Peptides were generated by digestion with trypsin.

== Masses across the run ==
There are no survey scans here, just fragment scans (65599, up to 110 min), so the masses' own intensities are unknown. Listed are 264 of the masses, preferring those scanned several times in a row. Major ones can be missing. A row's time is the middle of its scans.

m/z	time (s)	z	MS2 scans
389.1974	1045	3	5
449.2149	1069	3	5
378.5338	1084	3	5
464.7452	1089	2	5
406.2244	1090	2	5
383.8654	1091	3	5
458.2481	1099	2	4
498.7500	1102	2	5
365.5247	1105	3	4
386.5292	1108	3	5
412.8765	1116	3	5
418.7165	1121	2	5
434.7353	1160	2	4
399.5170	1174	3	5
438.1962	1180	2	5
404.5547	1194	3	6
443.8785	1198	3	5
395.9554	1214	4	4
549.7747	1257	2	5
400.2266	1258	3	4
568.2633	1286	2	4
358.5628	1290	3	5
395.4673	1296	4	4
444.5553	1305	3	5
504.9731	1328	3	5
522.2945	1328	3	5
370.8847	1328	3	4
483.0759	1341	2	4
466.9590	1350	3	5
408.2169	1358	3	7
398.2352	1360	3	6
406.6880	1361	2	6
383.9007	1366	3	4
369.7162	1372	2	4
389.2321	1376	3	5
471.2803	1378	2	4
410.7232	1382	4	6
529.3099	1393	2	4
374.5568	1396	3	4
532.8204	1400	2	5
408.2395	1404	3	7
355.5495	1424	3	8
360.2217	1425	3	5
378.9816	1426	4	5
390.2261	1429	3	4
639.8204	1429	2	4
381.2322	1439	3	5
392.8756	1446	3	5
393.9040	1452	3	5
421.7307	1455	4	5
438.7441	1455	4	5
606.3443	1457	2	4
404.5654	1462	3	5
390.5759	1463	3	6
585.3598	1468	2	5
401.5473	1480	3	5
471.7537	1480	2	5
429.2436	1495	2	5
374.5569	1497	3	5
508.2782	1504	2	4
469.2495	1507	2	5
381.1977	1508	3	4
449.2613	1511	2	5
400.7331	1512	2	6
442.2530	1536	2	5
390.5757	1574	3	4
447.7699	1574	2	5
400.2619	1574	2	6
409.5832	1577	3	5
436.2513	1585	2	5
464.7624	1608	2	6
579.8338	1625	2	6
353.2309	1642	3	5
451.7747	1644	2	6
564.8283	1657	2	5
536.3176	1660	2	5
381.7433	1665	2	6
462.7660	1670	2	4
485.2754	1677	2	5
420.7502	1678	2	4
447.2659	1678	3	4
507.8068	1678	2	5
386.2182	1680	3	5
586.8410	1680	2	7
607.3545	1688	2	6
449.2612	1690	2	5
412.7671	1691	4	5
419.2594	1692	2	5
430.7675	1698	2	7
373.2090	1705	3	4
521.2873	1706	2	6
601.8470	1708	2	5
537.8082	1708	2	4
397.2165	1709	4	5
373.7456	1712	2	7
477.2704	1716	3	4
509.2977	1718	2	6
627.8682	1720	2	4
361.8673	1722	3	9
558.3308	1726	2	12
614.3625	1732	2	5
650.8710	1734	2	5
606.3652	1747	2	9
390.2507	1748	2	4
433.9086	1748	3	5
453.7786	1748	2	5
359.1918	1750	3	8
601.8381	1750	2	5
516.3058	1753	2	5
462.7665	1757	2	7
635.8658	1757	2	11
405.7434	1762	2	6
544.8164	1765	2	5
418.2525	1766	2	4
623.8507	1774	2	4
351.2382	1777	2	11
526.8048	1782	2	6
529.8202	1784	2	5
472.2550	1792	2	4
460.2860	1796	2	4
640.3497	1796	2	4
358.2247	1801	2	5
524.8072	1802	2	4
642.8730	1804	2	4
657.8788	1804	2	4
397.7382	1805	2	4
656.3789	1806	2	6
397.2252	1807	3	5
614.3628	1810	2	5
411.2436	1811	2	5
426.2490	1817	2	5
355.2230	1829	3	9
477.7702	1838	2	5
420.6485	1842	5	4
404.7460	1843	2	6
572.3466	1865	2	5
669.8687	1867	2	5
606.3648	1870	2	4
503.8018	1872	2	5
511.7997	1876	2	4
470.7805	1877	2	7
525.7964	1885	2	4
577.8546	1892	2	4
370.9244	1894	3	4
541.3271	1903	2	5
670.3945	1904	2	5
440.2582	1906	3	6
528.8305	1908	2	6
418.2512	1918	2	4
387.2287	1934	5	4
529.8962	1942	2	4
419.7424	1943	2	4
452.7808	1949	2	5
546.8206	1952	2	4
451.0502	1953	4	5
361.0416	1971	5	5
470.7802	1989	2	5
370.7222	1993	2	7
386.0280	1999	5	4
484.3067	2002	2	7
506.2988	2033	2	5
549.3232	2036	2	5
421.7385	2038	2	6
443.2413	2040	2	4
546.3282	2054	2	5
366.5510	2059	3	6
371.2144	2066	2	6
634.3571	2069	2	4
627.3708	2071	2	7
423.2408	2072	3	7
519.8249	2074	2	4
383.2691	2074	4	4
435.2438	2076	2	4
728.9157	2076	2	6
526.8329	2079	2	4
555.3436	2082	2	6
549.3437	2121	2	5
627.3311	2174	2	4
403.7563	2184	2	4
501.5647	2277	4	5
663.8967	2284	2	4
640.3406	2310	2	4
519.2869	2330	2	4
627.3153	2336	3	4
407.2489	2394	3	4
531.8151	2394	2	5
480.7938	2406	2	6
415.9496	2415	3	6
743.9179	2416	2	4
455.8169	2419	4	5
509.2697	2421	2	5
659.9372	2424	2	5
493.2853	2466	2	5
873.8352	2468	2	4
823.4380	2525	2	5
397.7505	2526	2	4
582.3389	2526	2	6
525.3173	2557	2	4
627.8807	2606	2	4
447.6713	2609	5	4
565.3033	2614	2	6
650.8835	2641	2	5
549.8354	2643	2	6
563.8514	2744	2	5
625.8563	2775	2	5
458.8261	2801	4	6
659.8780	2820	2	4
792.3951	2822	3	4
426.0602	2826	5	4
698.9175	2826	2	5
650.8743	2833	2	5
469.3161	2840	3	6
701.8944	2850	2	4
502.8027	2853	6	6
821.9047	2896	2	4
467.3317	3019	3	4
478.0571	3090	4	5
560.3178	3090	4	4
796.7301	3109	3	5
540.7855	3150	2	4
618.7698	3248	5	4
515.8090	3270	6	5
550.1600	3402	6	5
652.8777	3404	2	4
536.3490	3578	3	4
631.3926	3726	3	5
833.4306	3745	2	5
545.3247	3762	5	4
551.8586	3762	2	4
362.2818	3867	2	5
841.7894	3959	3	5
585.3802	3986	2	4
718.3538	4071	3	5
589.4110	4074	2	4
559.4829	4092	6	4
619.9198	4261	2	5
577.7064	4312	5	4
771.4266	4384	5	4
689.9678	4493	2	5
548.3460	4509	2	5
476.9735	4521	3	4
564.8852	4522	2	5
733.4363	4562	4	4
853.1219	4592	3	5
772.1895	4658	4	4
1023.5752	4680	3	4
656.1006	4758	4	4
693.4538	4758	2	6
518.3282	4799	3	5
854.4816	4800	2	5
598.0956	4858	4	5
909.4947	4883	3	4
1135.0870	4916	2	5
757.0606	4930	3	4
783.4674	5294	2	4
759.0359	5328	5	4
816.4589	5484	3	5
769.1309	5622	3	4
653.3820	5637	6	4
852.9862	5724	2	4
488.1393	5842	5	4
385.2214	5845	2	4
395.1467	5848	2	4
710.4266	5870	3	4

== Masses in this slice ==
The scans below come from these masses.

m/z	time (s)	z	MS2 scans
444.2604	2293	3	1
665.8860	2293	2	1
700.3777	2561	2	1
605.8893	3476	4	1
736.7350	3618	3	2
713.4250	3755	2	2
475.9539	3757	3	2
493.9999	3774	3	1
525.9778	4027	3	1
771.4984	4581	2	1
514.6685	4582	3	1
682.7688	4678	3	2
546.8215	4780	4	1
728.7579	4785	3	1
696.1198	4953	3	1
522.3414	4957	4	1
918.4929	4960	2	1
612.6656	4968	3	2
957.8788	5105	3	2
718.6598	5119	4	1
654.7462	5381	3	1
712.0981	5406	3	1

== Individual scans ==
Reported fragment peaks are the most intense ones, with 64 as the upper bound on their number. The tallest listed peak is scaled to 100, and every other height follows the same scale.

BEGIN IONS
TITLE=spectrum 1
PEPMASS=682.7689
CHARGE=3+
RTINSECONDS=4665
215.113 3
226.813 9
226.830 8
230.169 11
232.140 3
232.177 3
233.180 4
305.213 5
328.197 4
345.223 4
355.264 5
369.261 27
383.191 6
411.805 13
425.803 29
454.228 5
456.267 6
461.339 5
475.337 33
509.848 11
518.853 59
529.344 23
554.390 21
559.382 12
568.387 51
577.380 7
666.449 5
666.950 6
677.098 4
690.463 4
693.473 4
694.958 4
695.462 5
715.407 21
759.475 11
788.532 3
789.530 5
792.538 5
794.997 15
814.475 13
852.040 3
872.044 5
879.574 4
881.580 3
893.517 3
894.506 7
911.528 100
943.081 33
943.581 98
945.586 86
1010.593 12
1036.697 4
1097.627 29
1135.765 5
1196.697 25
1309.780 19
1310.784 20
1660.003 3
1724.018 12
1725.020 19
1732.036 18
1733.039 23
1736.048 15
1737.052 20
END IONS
Putative peptide: (tmtpro)-K(tmtpro)IVSVPVGEALLGR - 0.99
Fragment ions:
y2	232.140
y3	345.223
y5	529.344
y7	715.407
y8	814.475
y9	911.528
y9^2	456.267
y10	1010.593
y11	1097.627
y12	1196.697
y13	1309.780
b1^2	369.261
b2^2	425.803
b3^2	475.337
b4	1036.697
b4^2	518.853
b5	1135.765
b5^2	568.387
b7^2	666.449
b8^2	694.958
b9^2	759.475
b10^2	794.997
y2-NH3	215.113
y3-NH3	328.197
y9-H2O	893.517
y9-NH3	894.506
b4-H2O^2	509.848
b5-H2O^2	559.382
prec-NH3^3	677.098
int(PVGE)	383.191
int(PVGEA)	454.228
intact tag	305.213
b7^2 13C	666.950
b8^2 13C	695.462
y13 13C	1310.784

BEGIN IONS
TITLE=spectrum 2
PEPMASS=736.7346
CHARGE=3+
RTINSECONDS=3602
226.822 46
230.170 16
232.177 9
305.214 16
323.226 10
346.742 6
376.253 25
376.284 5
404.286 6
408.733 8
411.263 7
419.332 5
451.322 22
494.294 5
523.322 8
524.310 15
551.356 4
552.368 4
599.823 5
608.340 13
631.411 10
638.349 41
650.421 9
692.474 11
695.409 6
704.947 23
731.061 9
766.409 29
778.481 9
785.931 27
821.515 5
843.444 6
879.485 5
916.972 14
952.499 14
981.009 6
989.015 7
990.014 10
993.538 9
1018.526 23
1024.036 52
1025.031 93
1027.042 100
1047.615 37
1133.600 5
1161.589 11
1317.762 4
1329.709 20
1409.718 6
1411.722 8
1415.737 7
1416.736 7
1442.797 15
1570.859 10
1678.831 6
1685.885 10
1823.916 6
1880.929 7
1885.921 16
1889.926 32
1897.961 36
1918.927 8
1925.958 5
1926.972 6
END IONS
Putative peptide: not identified

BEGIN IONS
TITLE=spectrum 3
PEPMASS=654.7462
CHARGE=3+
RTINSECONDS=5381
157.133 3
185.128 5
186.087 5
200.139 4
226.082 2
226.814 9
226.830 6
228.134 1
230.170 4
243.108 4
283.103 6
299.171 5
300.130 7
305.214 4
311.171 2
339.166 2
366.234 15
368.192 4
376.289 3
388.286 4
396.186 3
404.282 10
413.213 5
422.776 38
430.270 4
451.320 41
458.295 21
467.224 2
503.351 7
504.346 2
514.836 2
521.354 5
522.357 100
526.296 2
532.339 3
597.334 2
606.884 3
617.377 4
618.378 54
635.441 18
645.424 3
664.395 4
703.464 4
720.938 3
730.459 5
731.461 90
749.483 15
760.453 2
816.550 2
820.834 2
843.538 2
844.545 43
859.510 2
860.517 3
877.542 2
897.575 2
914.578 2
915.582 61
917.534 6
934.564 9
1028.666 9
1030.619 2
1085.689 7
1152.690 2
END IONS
Putative peptide: (tmtpro)-VVDILALGQNIAK(tmtpro) - 0.99
Fragment ions:
y1	451.320
y2	522.357
y3	635.441
y4	749.483
y5	877.542
y6	934.564
b1	404.282
b2	503.351
b3	618.378
b4	731.461
b5	844.545
b6	915.582
b7	1028.666
b8	1085.689
y2-H2O	504.346
y5-NH3	860.517
y6-NH3	917.534
y7-NH3	1030.619
b6-H2O	897.575
a1	376.289
a4	703.464
a5	816.550
int(LA-CO)	157.133
int(LA)	185.128
int(GQ)	186.087
int(NI-CO)	200.139
int(NI)	228.134
int(QN)	243.108
int(LGQ)	299.171
int(GQN)	300.130
int(LGQN)	413.213
intact tag	305.214

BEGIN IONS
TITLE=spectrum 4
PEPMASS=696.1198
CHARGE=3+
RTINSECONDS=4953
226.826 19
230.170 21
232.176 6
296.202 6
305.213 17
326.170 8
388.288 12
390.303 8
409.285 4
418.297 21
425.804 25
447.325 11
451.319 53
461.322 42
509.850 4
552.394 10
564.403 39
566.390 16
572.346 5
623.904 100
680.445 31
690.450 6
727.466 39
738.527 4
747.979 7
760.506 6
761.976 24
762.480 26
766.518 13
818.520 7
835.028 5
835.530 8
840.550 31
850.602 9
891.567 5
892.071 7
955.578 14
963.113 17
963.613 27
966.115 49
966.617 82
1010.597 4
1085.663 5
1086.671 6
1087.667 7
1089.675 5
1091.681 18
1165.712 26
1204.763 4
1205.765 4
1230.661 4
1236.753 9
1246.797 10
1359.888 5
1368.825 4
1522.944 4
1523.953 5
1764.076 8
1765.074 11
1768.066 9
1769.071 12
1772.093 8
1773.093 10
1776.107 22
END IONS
Putative peptide: (tmtpro)-LK(tmtpro)APLDIYLK(tmtpro) - 0.99
Fragment ions:
y1	451.319
y2	564.403
y3	727.466
y4	840.550
y5	955.578
y7	1165.712
y8	1236.753
y9^2	835.028
b1	418.297
b2	850.602
b2^2	425.804
b3^2	461.322
b4^2	509.850
b5^2	566.390
b6	1246.797
b6^2	623.904
b7	1359.888
b7^2	680.445
b8	1522.944
b8^2	761.976
b9^2	818.520
a1	390.303
prec-NH3^3	690.450
int(PLD)	326.170
intact tag	305.213
b8^2 13C	762.480
y9^2 13C	835.530
b8 13C	1523.953

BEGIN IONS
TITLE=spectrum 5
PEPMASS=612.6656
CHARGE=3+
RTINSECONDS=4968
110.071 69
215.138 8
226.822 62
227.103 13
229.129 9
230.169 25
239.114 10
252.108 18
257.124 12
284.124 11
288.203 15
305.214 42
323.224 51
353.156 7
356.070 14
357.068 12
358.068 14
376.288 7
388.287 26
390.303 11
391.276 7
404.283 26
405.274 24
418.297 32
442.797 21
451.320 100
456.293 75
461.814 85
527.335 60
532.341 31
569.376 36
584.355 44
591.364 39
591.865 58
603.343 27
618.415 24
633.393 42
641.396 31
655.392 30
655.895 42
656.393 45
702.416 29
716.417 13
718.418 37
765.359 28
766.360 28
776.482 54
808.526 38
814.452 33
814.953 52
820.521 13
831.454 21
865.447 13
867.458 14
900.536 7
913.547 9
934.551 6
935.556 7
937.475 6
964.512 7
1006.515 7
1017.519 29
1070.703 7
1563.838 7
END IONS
Putative peptide: (tmtpro)-VQTWGEEVVSEIR - 0.90
Fragment ions:
y2	288.203
y5	603.343
y6	702.416
y7	831.454
y9	1017.519
b1	404.283
b2	532.341
b3	633.393
a1	376.288
intact tag	305.214

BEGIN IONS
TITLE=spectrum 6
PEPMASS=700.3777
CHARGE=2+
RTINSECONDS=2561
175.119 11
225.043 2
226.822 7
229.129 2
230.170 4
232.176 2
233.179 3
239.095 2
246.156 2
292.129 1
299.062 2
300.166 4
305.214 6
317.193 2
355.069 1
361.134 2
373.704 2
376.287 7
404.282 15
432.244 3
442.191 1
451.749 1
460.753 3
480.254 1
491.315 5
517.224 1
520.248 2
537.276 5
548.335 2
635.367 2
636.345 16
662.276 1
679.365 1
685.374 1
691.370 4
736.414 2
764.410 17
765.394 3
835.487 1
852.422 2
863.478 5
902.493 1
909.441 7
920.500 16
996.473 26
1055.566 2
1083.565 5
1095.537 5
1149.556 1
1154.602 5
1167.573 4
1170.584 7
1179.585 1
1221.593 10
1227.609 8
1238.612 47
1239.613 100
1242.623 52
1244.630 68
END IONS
Putative peptide: (tmtpro)-VSGSEVGYAAR - 0.99
Fragment ions:
y1	175.119
y2	246.156
y3	317.193
y4	480.254
y5	537.276
y6	636.345
y7	765.394
y8	852.422
y9	909.441
y10	996.473
b1	404.282
b2	491.315
b3	548.335
b4	635.367
b5	764.410
b6	863.478
b7	920.500
b8	1083.565
b9	1154.602
y2-NH3	229.129
y3-NH3	300.166
y5-NH3	520.248
b7-H2O	902.493
a1	376.287
a5	736.414
a6	835.487
a8	1055.566
prec-H2O^2	691.370
int(GYA)	292.129
int(SGSE)	361.134
intact tag	305.214

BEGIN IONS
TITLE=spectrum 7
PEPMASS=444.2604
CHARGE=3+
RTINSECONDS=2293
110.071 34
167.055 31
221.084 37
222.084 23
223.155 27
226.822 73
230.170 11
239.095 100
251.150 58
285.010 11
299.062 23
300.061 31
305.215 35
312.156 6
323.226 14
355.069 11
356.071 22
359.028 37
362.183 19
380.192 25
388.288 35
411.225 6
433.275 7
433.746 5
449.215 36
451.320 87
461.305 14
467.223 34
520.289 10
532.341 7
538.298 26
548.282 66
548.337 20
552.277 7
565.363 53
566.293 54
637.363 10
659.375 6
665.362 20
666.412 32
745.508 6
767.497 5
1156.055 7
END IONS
Putative peptide: HLESVVTNK(tmtpro) - 0.99
Fragment ions:
y1	451.320
y2	565.363
y3	666.412
b2	251.150
b3	380.192
b4	467.223
b5	566.293
b6	665.362
y2-NH3	548.337
b3-H2O	362.183
b4-H2O	449.215
b5-H2O	548.282
a2	223.155
a5	538.298
a6	637.363
imm H	110.071
intact tag	305.215

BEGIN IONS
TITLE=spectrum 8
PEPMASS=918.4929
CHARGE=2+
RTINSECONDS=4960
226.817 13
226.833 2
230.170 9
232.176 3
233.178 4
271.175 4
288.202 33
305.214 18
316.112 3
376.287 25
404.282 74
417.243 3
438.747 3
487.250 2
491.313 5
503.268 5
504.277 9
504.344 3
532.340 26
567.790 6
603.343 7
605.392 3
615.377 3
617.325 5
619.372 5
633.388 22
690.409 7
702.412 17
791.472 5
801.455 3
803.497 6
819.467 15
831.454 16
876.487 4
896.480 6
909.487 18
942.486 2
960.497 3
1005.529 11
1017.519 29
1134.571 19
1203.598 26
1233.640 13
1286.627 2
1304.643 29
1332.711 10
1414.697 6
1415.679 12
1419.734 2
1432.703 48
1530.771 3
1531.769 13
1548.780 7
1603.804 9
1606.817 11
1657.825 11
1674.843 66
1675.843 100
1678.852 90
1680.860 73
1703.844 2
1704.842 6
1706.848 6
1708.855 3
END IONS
The same neutral mass as scan 5, in a different charge state and at about the same time. The peaks in common include scan 5's b1, b2, b3, y2, y5, y6, y7 and y9.
Putative peptide: (tmtpro)-VQTWGEEVVSEIR - 0.99
Fragment ions:
y2	288.202
y3	417.243
y4	504.277
y5	603.343
y6	702.412
y7	831.454
y8	960.497
y9	1017.519
y10	1203.598
y11	1304.643
y12	1432.703
b1	404.282
b2	532.340
b3	633.388
b4	819.467
b5	876.487
b6	1005.529
b7	1134.571
b8	1233.640
b9	1332.711
b10	1419.734
b11	1548.780
y2-NH3	271.175
y4-NH3	487.250
y8-H2O	942.486
y11-H2O	1286.627
y12-H2O	1414.697
y12-NH3	1415.679
b3-H2O	615.377
b4-H2O	801.455
b11-H2O	1530.771
b11-NH3	1531.769
a1	376.287
a2	504.344
a3	605.392
a4	791.472
prec-H2O^2	909.487
int(GEE)	316.112
intact tag	305.214

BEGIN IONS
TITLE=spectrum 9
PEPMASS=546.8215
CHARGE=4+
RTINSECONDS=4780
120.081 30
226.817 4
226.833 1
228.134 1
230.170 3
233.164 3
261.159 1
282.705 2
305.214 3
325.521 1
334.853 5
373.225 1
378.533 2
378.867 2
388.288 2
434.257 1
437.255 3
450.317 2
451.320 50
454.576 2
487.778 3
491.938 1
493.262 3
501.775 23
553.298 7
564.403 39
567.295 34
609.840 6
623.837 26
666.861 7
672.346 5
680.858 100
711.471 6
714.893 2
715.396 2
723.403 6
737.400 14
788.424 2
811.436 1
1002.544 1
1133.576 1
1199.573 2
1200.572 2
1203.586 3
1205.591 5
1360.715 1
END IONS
Putative peptide: (tmtpro)-RFHQEMLNLFLK(tmtpro) - 0.99
Fragment ions:
y1	451.320
y2	564.403
y2^2	282.705
y3	711.471
b3^2	373.225
b4^2	437.255
b5	1002.544
b5^2	501.775
b5^3	334.853
b6	1133.576
b6^2	567.295
b6^3	378.533
b7^2	623.837
b8	1360.715
b8^2	680.858
b9^2	737.400
b9^3	491.938
b5-NH3^2	493.262
b8-NH3^2	672.346
int(LN)	228.134
int(LF-CO)	233.164
int(LF)	261.159
imm F	120.081
intact tag	305.214
b6^3 13C	378.867

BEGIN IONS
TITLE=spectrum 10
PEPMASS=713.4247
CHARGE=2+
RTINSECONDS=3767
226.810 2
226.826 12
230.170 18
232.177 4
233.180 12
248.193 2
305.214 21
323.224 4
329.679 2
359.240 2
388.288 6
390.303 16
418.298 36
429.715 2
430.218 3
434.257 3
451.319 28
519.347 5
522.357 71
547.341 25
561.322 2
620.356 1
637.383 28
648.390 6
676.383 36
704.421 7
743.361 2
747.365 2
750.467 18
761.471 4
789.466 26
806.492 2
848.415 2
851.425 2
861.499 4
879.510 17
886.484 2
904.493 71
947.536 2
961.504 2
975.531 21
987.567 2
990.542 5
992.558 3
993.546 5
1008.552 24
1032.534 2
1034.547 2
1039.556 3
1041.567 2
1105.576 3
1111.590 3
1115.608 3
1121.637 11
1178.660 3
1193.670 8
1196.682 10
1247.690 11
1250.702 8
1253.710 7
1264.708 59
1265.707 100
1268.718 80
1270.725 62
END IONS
Putative peptide: (tmtpro)-LEELDAK(tmtpro) - 0.99
Fragment ions:
y1	451.319
y2	522.357
y3	637.383
y4	750.467
y5	879.510
y6	1008.552
b1	418.298
b2	547.341
b3	676.383
b4	789.466
b5	904.493
b6	975.531
y3-NH3	620.356
y5-H2O	861.499
y6-H2O	990.542
b5-H2O	886.484
a1	390.303
a2	519.347
a3	648.390
a4	761.471
a6	947.536
prec-H2O^2	704.421
intact tag	305.214

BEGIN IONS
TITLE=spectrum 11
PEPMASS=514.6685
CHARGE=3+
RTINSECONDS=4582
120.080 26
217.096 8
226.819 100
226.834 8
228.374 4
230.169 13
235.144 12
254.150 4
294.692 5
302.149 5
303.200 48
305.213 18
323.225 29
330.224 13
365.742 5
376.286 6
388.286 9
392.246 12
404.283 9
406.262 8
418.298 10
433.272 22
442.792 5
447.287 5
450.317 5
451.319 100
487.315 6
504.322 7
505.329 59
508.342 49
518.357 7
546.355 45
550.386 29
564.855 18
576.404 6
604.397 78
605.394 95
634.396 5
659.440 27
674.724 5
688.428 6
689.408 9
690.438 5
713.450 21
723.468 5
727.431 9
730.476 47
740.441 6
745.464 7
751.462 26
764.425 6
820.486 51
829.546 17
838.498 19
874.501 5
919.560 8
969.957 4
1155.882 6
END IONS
Putative peptide: (tmtpro)-QILAVYVK(tmtpro) - 0.99
Fragment ions:
y1	451.319
y2	550.386
y3	713.450
b1	433.272
b2	546.355
b3	659.440
b4	730.476
b5	829.546
a2	518.357
intact tag	305.213

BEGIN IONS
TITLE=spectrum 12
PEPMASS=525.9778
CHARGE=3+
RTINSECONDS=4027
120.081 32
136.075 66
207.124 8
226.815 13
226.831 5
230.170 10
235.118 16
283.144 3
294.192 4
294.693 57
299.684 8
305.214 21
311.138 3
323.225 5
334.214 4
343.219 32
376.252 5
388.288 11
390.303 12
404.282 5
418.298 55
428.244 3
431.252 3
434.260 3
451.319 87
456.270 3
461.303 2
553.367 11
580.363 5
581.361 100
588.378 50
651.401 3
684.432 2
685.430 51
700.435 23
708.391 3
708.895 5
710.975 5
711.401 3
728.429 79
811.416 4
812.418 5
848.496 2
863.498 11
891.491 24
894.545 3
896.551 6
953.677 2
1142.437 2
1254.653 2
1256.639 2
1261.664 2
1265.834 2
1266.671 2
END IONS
Putative peptide: (tmtpro)-LYFYPHK(tmtpro) - 0.99
Fragment ions:
y1	451.319
y2	588.378
y2^2	294.693
y3	685.430
y3^2	343.219
y4	848.496
b1	418.298
b2	581.361
b3	728.429
b4	891.491
a1	390.303
a2	553.367
a3	700.435
a4	863.498
int(PH-CO)	207.124
int(PH)	235.118
int(YF-CO)	283.144
int(YF)	311.138
imm F	120.081
imm Y	136.075
intact tag	305.214

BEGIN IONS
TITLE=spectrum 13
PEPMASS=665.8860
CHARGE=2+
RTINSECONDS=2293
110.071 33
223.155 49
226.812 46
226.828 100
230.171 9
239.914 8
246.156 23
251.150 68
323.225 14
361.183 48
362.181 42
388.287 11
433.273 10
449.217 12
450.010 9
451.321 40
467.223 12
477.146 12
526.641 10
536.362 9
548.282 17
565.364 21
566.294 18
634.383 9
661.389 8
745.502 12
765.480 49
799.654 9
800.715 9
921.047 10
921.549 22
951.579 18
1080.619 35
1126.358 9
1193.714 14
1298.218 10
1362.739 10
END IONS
Same neutral mass as scan 7, in a different charge state and at about the same time. Shared peaks include scan 7's b2, b4, b5, y1 and y2.
Putative peptide: HLESVVTNK(tmtpro) - 0.99
Fragment ions:
y1	451.321
y2	565.364
y4	765.480
y6	951.579
y7	1080.619
y8	1193.714
b2	251.150
b4	467.223
b5	566.294
b3-H2O	362.181
b4-H2O	449.217
b5-H2O	548.282
a2	223.155
imm H	110.071

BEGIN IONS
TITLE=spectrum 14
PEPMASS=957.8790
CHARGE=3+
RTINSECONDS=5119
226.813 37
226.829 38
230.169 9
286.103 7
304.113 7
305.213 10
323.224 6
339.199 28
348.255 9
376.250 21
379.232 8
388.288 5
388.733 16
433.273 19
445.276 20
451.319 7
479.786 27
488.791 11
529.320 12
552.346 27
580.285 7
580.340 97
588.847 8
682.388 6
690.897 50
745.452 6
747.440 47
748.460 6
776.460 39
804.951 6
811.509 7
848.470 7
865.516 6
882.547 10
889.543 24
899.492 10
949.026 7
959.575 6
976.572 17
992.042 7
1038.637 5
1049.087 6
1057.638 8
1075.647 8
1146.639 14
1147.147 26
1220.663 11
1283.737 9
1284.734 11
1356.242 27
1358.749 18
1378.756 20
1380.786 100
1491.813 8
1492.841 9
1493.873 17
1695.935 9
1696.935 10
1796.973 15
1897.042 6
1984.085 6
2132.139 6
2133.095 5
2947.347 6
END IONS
Putative peptide: (tmtpro)-AGFPVLSVTSDLPGSTGVAGFRK(tmtpro) - 0.99
Fragment ions:
y1	451.319
y4	811.509
y5	882.547
y7	1038.637
y10	1283.737
y11	1380.786
y11^2	690.897
y12	1493.873
y12^2	747.440
y13^2	804.951
y14	1695.935
y14^2	848.470
y15	1796.973
y17^2	992.042
y20^2	1146.639
b1	376.250
b2	433.273
b3	580.340
b5	776.460
b6	889.543
b7	976.572
b8	1075.647
b11	1378.756
y5-NH3	865.516
y11-NH3^2	682.388
b8-H2O	1057.638
a1	348.255
a3	552.346
a5	748.460
int(TSD-H2O)	286.103
int(TSD)	304.113
intact tag	305.213
y20^2 13C	1147.147
y10 13C	1284.734
y14 13C	1696.935

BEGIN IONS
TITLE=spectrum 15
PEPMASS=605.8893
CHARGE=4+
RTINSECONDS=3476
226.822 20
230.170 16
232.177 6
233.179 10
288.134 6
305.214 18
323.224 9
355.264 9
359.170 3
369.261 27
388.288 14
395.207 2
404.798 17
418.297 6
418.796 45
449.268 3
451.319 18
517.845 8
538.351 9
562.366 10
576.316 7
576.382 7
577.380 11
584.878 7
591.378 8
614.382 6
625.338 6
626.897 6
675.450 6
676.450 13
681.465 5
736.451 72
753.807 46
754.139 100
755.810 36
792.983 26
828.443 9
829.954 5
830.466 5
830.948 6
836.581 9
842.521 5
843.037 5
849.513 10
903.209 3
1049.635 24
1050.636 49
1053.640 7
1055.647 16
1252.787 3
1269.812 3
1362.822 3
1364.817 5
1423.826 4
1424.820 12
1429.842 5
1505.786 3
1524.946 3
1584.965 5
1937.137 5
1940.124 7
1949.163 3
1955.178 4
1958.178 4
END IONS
Putative peptide: (tmtpro)-K(tmtpro)VPTFAK(tmtpro)PTSK(tmtpro) - 0.99
Fragment ions:
y1	451.319
y2	538.351
y4	736.451
y5^2	584.878
y9	1584.965
y9^2	792.983
y10^2	842.521
b1^2	369.261
b2	836.581
b2^2	418.796
b4^2	517.845
b5^2	591.378
b6	1252.787
b6^2	626.897
b7^3	562.366
int(PTFAK(tmtpro))	849.513
intact tag	305.214

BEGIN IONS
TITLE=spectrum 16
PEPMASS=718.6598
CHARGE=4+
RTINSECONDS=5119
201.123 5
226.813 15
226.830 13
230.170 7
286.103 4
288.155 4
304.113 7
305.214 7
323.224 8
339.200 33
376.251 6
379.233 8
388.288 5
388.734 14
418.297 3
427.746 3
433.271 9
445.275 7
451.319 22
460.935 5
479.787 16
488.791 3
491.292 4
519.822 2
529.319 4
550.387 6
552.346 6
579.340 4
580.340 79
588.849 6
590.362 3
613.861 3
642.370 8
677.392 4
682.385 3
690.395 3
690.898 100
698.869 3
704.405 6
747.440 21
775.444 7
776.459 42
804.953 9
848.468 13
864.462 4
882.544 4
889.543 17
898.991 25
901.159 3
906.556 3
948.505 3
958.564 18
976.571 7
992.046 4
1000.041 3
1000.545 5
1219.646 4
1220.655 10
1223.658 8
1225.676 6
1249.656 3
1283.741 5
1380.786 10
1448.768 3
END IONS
The same neutral mass as scan 14, in a different charge state and at about the same time. Shared peaks include scan 14's y5, y10, y11, y11^2, y12^2, y13^2, y14^2 and y17^2.
Putative peptide: (tmtpro)-AGFPVLSVTSDLPGSTGVAGFRK(tmtpro) - 0.99
Fragment ions:
y1	451.319
y5	882.544
y7^2	519.822
y9^2	613.861
y10	1283.741
y10^2	642.370
y11	1380.786
y11^2	690.898
y11^3	460.935
y12^2	747.440
y13^2	804.953
y14^2	848.468
y15^2	898.991
y17^2	992.046
b1	376.251
b2	433.271
b3	580.340
b4	677.392
b5	776.459
b6	889.543
b7	976.571
y11-NH3^2	682.385
b7-H2O	958.564
a3	552.346
int(LS)	201.123
int(TSD-H2O)	286.103
int(SVT)	288.155
int(TSD)	304.113
intact tag	305.214

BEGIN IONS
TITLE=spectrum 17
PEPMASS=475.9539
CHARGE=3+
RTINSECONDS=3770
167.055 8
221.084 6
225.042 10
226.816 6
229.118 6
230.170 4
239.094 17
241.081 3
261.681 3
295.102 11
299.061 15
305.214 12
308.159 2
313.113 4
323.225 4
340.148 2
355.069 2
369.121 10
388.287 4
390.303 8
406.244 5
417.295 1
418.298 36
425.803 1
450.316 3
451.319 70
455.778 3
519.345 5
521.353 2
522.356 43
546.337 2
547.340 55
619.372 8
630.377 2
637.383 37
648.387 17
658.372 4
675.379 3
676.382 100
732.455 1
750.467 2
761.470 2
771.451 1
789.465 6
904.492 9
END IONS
Same neutral mass as scan 10, in a different charge state and at about the same time. Recurring here: that scan's b2, b3, b4, b5, y1, y2, y3 and y4.
Putative peptide: (tmtpro)-LEELDAK(tmtpro) - 0.99
Fragment ions:
y1	451.319
y2	522.356
y2^2	261.681
y3	637.383
y4	750.467
b1	418.298
b2	547.340
b3	676.382
b4	789.465
b5	904.492
y3-H2O	619.372
y4-H2O	732.455
b3-H2O	658.372
b4-H2O	771.451
a1	390.303
a2	519.345
a3	648.387
a4	761.470
int(LD)	229.118
intact tag	305.214

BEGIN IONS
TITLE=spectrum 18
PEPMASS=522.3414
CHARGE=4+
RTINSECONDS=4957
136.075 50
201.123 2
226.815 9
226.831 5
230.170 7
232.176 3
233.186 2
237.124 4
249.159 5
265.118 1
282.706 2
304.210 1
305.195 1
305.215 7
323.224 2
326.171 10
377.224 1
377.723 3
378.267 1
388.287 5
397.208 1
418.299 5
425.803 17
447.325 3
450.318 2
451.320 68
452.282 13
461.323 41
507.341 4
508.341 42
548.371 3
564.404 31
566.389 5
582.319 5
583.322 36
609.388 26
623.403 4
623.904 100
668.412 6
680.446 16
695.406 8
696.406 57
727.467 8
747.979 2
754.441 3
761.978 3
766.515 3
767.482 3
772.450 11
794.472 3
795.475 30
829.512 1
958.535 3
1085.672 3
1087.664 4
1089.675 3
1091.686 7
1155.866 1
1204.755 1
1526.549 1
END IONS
Same neutral mass as scan 4, at another charge and at about the same time. Recurring here: that scan's b3^2, b5^2, b6^2, b7^2, b8^2, y1, y2 and y3.
Putative peptide: (tmtpro)-LK(tmtpro)APLDIYLK(tmtpro) - 0.99
Fragment ions:
y1	451.320
y2	564.404
y2^2	282.706
y3	727.467
b1	418.299
b2^2	425.803
b3^2	461.323
b5^2	566.389
b6^2	623.904
b7^2	680.446
b8^2	761.978
int(PLD)	326.171
int(APLD)	397.208
imm Y	136.075
intact tag	305.215
Likely interfering peptide: (tmtpro)-FMLVYTGK(tmtpro)/3 at m/z 522.98, with y2 508.341, b2 583.322, y3 609.388, b3 696.406, y4 772.450, b4 795.475, b5 958.535

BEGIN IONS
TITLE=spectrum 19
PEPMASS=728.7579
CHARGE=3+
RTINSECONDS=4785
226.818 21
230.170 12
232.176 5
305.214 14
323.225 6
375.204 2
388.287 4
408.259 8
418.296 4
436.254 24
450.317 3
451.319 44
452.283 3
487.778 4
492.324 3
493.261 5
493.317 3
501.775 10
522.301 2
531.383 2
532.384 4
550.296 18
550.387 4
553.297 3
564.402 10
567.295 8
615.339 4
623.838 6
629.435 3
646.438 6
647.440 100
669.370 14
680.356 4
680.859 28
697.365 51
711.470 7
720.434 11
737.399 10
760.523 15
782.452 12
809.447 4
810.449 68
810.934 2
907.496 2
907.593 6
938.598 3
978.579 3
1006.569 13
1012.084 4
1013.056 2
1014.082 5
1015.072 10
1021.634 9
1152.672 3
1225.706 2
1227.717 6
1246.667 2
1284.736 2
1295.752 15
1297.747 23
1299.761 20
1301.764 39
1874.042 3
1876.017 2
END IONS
Same neutral mass as scan 9, at another charge and at about the same time. Recurring here: that scan's b5^2, b6^2, b7^2, b8^2, b9^2, y1, y2 and y3.
Putative peptide: (tmtpro)-RFHQEMLNLFLK(tmtpro) - 0.99
Fragment ions:
y1	451.319
y2	564.402
y3	711.470
y5	938.598
b5^2	501.775
b6^2	567.295
b7	1246.667
b7^2	623.838
b8^2	680.859
b9^2	737.399
b10^2	810.934
b5-NH3^2	493.261
intact tag	305.214
Likely interfering peptide: (tmtpro)-MNFLPVK(tmtpro)/2 at m/z 728.95, with b2 550.296, y2 550.387, y3 647.440, b3 697.365, y4 760.523, b4 810.449, b5 907.496, y5 907.593, b6 1006.569, y6 1021.634

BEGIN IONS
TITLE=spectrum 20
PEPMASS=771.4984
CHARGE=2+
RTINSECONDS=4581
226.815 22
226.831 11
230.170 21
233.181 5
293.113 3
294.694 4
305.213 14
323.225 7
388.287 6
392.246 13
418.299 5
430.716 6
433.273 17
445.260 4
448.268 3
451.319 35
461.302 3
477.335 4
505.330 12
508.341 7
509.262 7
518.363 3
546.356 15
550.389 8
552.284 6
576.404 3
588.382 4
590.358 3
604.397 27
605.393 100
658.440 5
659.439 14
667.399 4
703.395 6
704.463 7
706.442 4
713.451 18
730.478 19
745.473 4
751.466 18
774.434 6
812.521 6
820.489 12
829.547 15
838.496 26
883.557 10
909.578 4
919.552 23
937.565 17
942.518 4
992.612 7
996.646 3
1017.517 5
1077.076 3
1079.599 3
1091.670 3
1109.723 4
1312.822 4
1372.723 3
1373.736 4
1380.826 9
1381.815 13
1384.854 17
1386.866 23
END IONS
The same neutral mass as scan 11, in a different charge state and at about the same time. The peaks in common include scan 11's b1, b2, b3, b4, b5, y1, y2 and y3.
Putative peptide: (tmtpro)-QILAVYVK(tmtpro) - 0.99
Fragment ions:
y1	451.319
y2	550.389
y3	713.451
y4	812.521
y5	883.557
y6	996.646
y7	1109.723
b1	433.273
b2	546.356
b3	659.439
b4	730.478
b5	829.547
b6	992.612
b7	1091.670
a2	518.363
intact tag	305.213

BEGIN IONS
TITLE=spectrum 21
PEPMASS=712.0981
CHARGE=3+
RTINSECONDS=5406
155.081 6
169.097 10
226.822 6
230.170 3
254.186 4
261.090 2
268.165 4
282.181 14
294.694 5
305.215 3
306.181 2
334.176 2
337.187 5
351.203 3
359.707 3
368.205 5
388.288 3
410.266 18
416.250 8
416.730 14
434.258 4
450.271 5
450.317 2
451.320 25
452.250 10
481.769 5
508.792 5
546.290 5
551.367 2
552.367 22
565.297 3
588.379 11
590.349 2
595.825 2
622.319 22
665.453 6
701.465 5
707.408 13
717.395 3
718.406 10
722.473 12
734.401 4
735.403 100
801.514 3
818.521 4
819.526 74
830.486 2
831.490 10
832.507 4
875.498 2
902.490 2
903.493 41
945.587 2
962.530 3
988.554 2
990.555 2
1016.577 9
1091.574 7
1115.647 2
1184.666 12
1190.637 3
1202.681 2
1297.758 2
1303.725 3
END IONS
Putative peptide: (tmtpro)-EMGIPAIVSIPGLTK(tmtpro) - 0.99
Fragment ions:
y1	451.320
y2	552.367
y3	665.453
y4	722.473
y5	819.526
y5^2	410.266
b1	434.258
b2	565.297
b3	622.319
b4	735.403
b6	903.493
b7	1016.577
b8	1115.647
b9	1202.681
y5-H2O	801.514
b4-H2O	717.395
b9-H2O	1184.666
b10-H2O	1297.758
a4	707.408
a6	875.498
int(PG)	155.081
int(PA)	169.097
int(GIP)	268.165
int(IPA)	282.181
intact tag	305.215
Likely interfering peptide: (tmtpro)-VGEQLMEVLMLHK(tmtpro)/3 at m/z 712.41, with y2 588.379, b3 590.349, y3 701.465, b4 718.406, b5 831.490, y4 832.507, y5 945.587, b6 962.530, b7 1091.574, b8 1190.637, b9 1303.725

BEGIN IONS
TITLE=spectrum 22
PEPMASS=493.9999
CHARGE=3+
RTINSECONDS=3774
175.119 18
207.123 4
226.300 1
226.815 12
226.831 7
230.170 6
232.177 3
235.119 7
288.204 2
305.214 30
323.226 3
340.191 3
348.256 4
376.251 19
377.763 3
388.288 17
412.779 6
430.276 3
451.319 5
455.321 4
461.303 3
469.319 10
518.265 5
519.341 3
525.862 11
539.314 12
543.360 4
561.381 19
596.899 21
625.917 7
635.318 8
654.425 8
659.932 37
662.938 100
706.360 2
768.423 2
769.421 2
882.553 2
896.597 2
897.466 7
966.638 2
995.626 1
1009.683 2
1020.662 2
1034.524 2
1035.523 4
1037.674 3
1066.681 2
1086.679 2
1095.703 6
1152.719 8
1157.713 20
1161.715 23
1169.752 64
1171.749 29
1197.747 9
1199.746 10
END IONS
Putative peptide: (tmtpro)-SK(tmtpro)ILAAIR - 0.85; or other - 0.15
Fragment ions:
y1	175.119
y2	288.204
y4	430.276
y5	543.360
b2^2	412.779
b3^2	469.319
b4^2	525.862
b5^2	561.381
b6^2	596.899
intact tag	305.214

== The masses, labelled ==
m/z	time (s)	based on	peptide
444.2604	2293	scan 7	HLESVVTNK(tmtpro)
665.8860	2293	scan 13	HLESVVTNK(tmtpro)
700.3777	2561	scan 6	(tmtpro)-VSGSEVGYAAR
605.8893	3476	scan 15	(tmtpro)-K(tmtpro)VPTFAK(tmtpro)PTSK(tmtpro)
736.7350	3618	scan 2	unlabelled
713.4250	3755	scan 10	(tmtpro)-LEELDAK(tmtpro)
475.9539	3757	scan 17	(tmtpro)-LEELDAK(tmtpro)
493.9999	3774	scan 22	(tmtpro)-SK(tmtpro)ILAAIR
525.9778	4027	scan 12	(tmtpro)-LYFYPHK(tmtpro)
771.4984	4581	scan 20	(tmtpro)-QILAVYVK(tmtpro)
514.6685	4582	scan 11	(tmtpro)-QILAVYVK(tmtpro)
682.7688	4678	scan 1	(tmtpro)-K(tmtpro)IVSVPVGEALLGR
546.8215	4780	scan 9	(tmtpro)-RFHQEMLNLFLK(tmtpro)
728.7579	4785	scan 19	(tmtpro)-RFHQEMLNLFLK(tmtpro)
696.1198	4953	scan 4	(tmtpro)-LK(tmtpro)APLDIYLK(tmtpro)
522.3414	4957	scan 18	(tmtpro)-LK(tmtpro)APLDIYLK(tmtpro)
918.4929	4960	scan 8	(tmtpro)-VQTWGEEVVSEIR
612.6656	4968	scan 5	(tmtpro)-VQTWGEEVVSEIR
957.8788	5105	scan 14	(tmtpro)-AGFPVLSVTSDLPGSTGVAGFRK(tmtpro)
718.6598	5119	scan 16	(tmtpro)-AGFPVLSVTSDLPGSTGVAGFRK(tmtpro)
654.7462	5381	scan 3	(tmtpro)-VVDILALGQNIAK(tmtpro)
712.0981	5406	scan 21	(tmtpro)-EMGIPAIVSIPGLTK(tmtpro)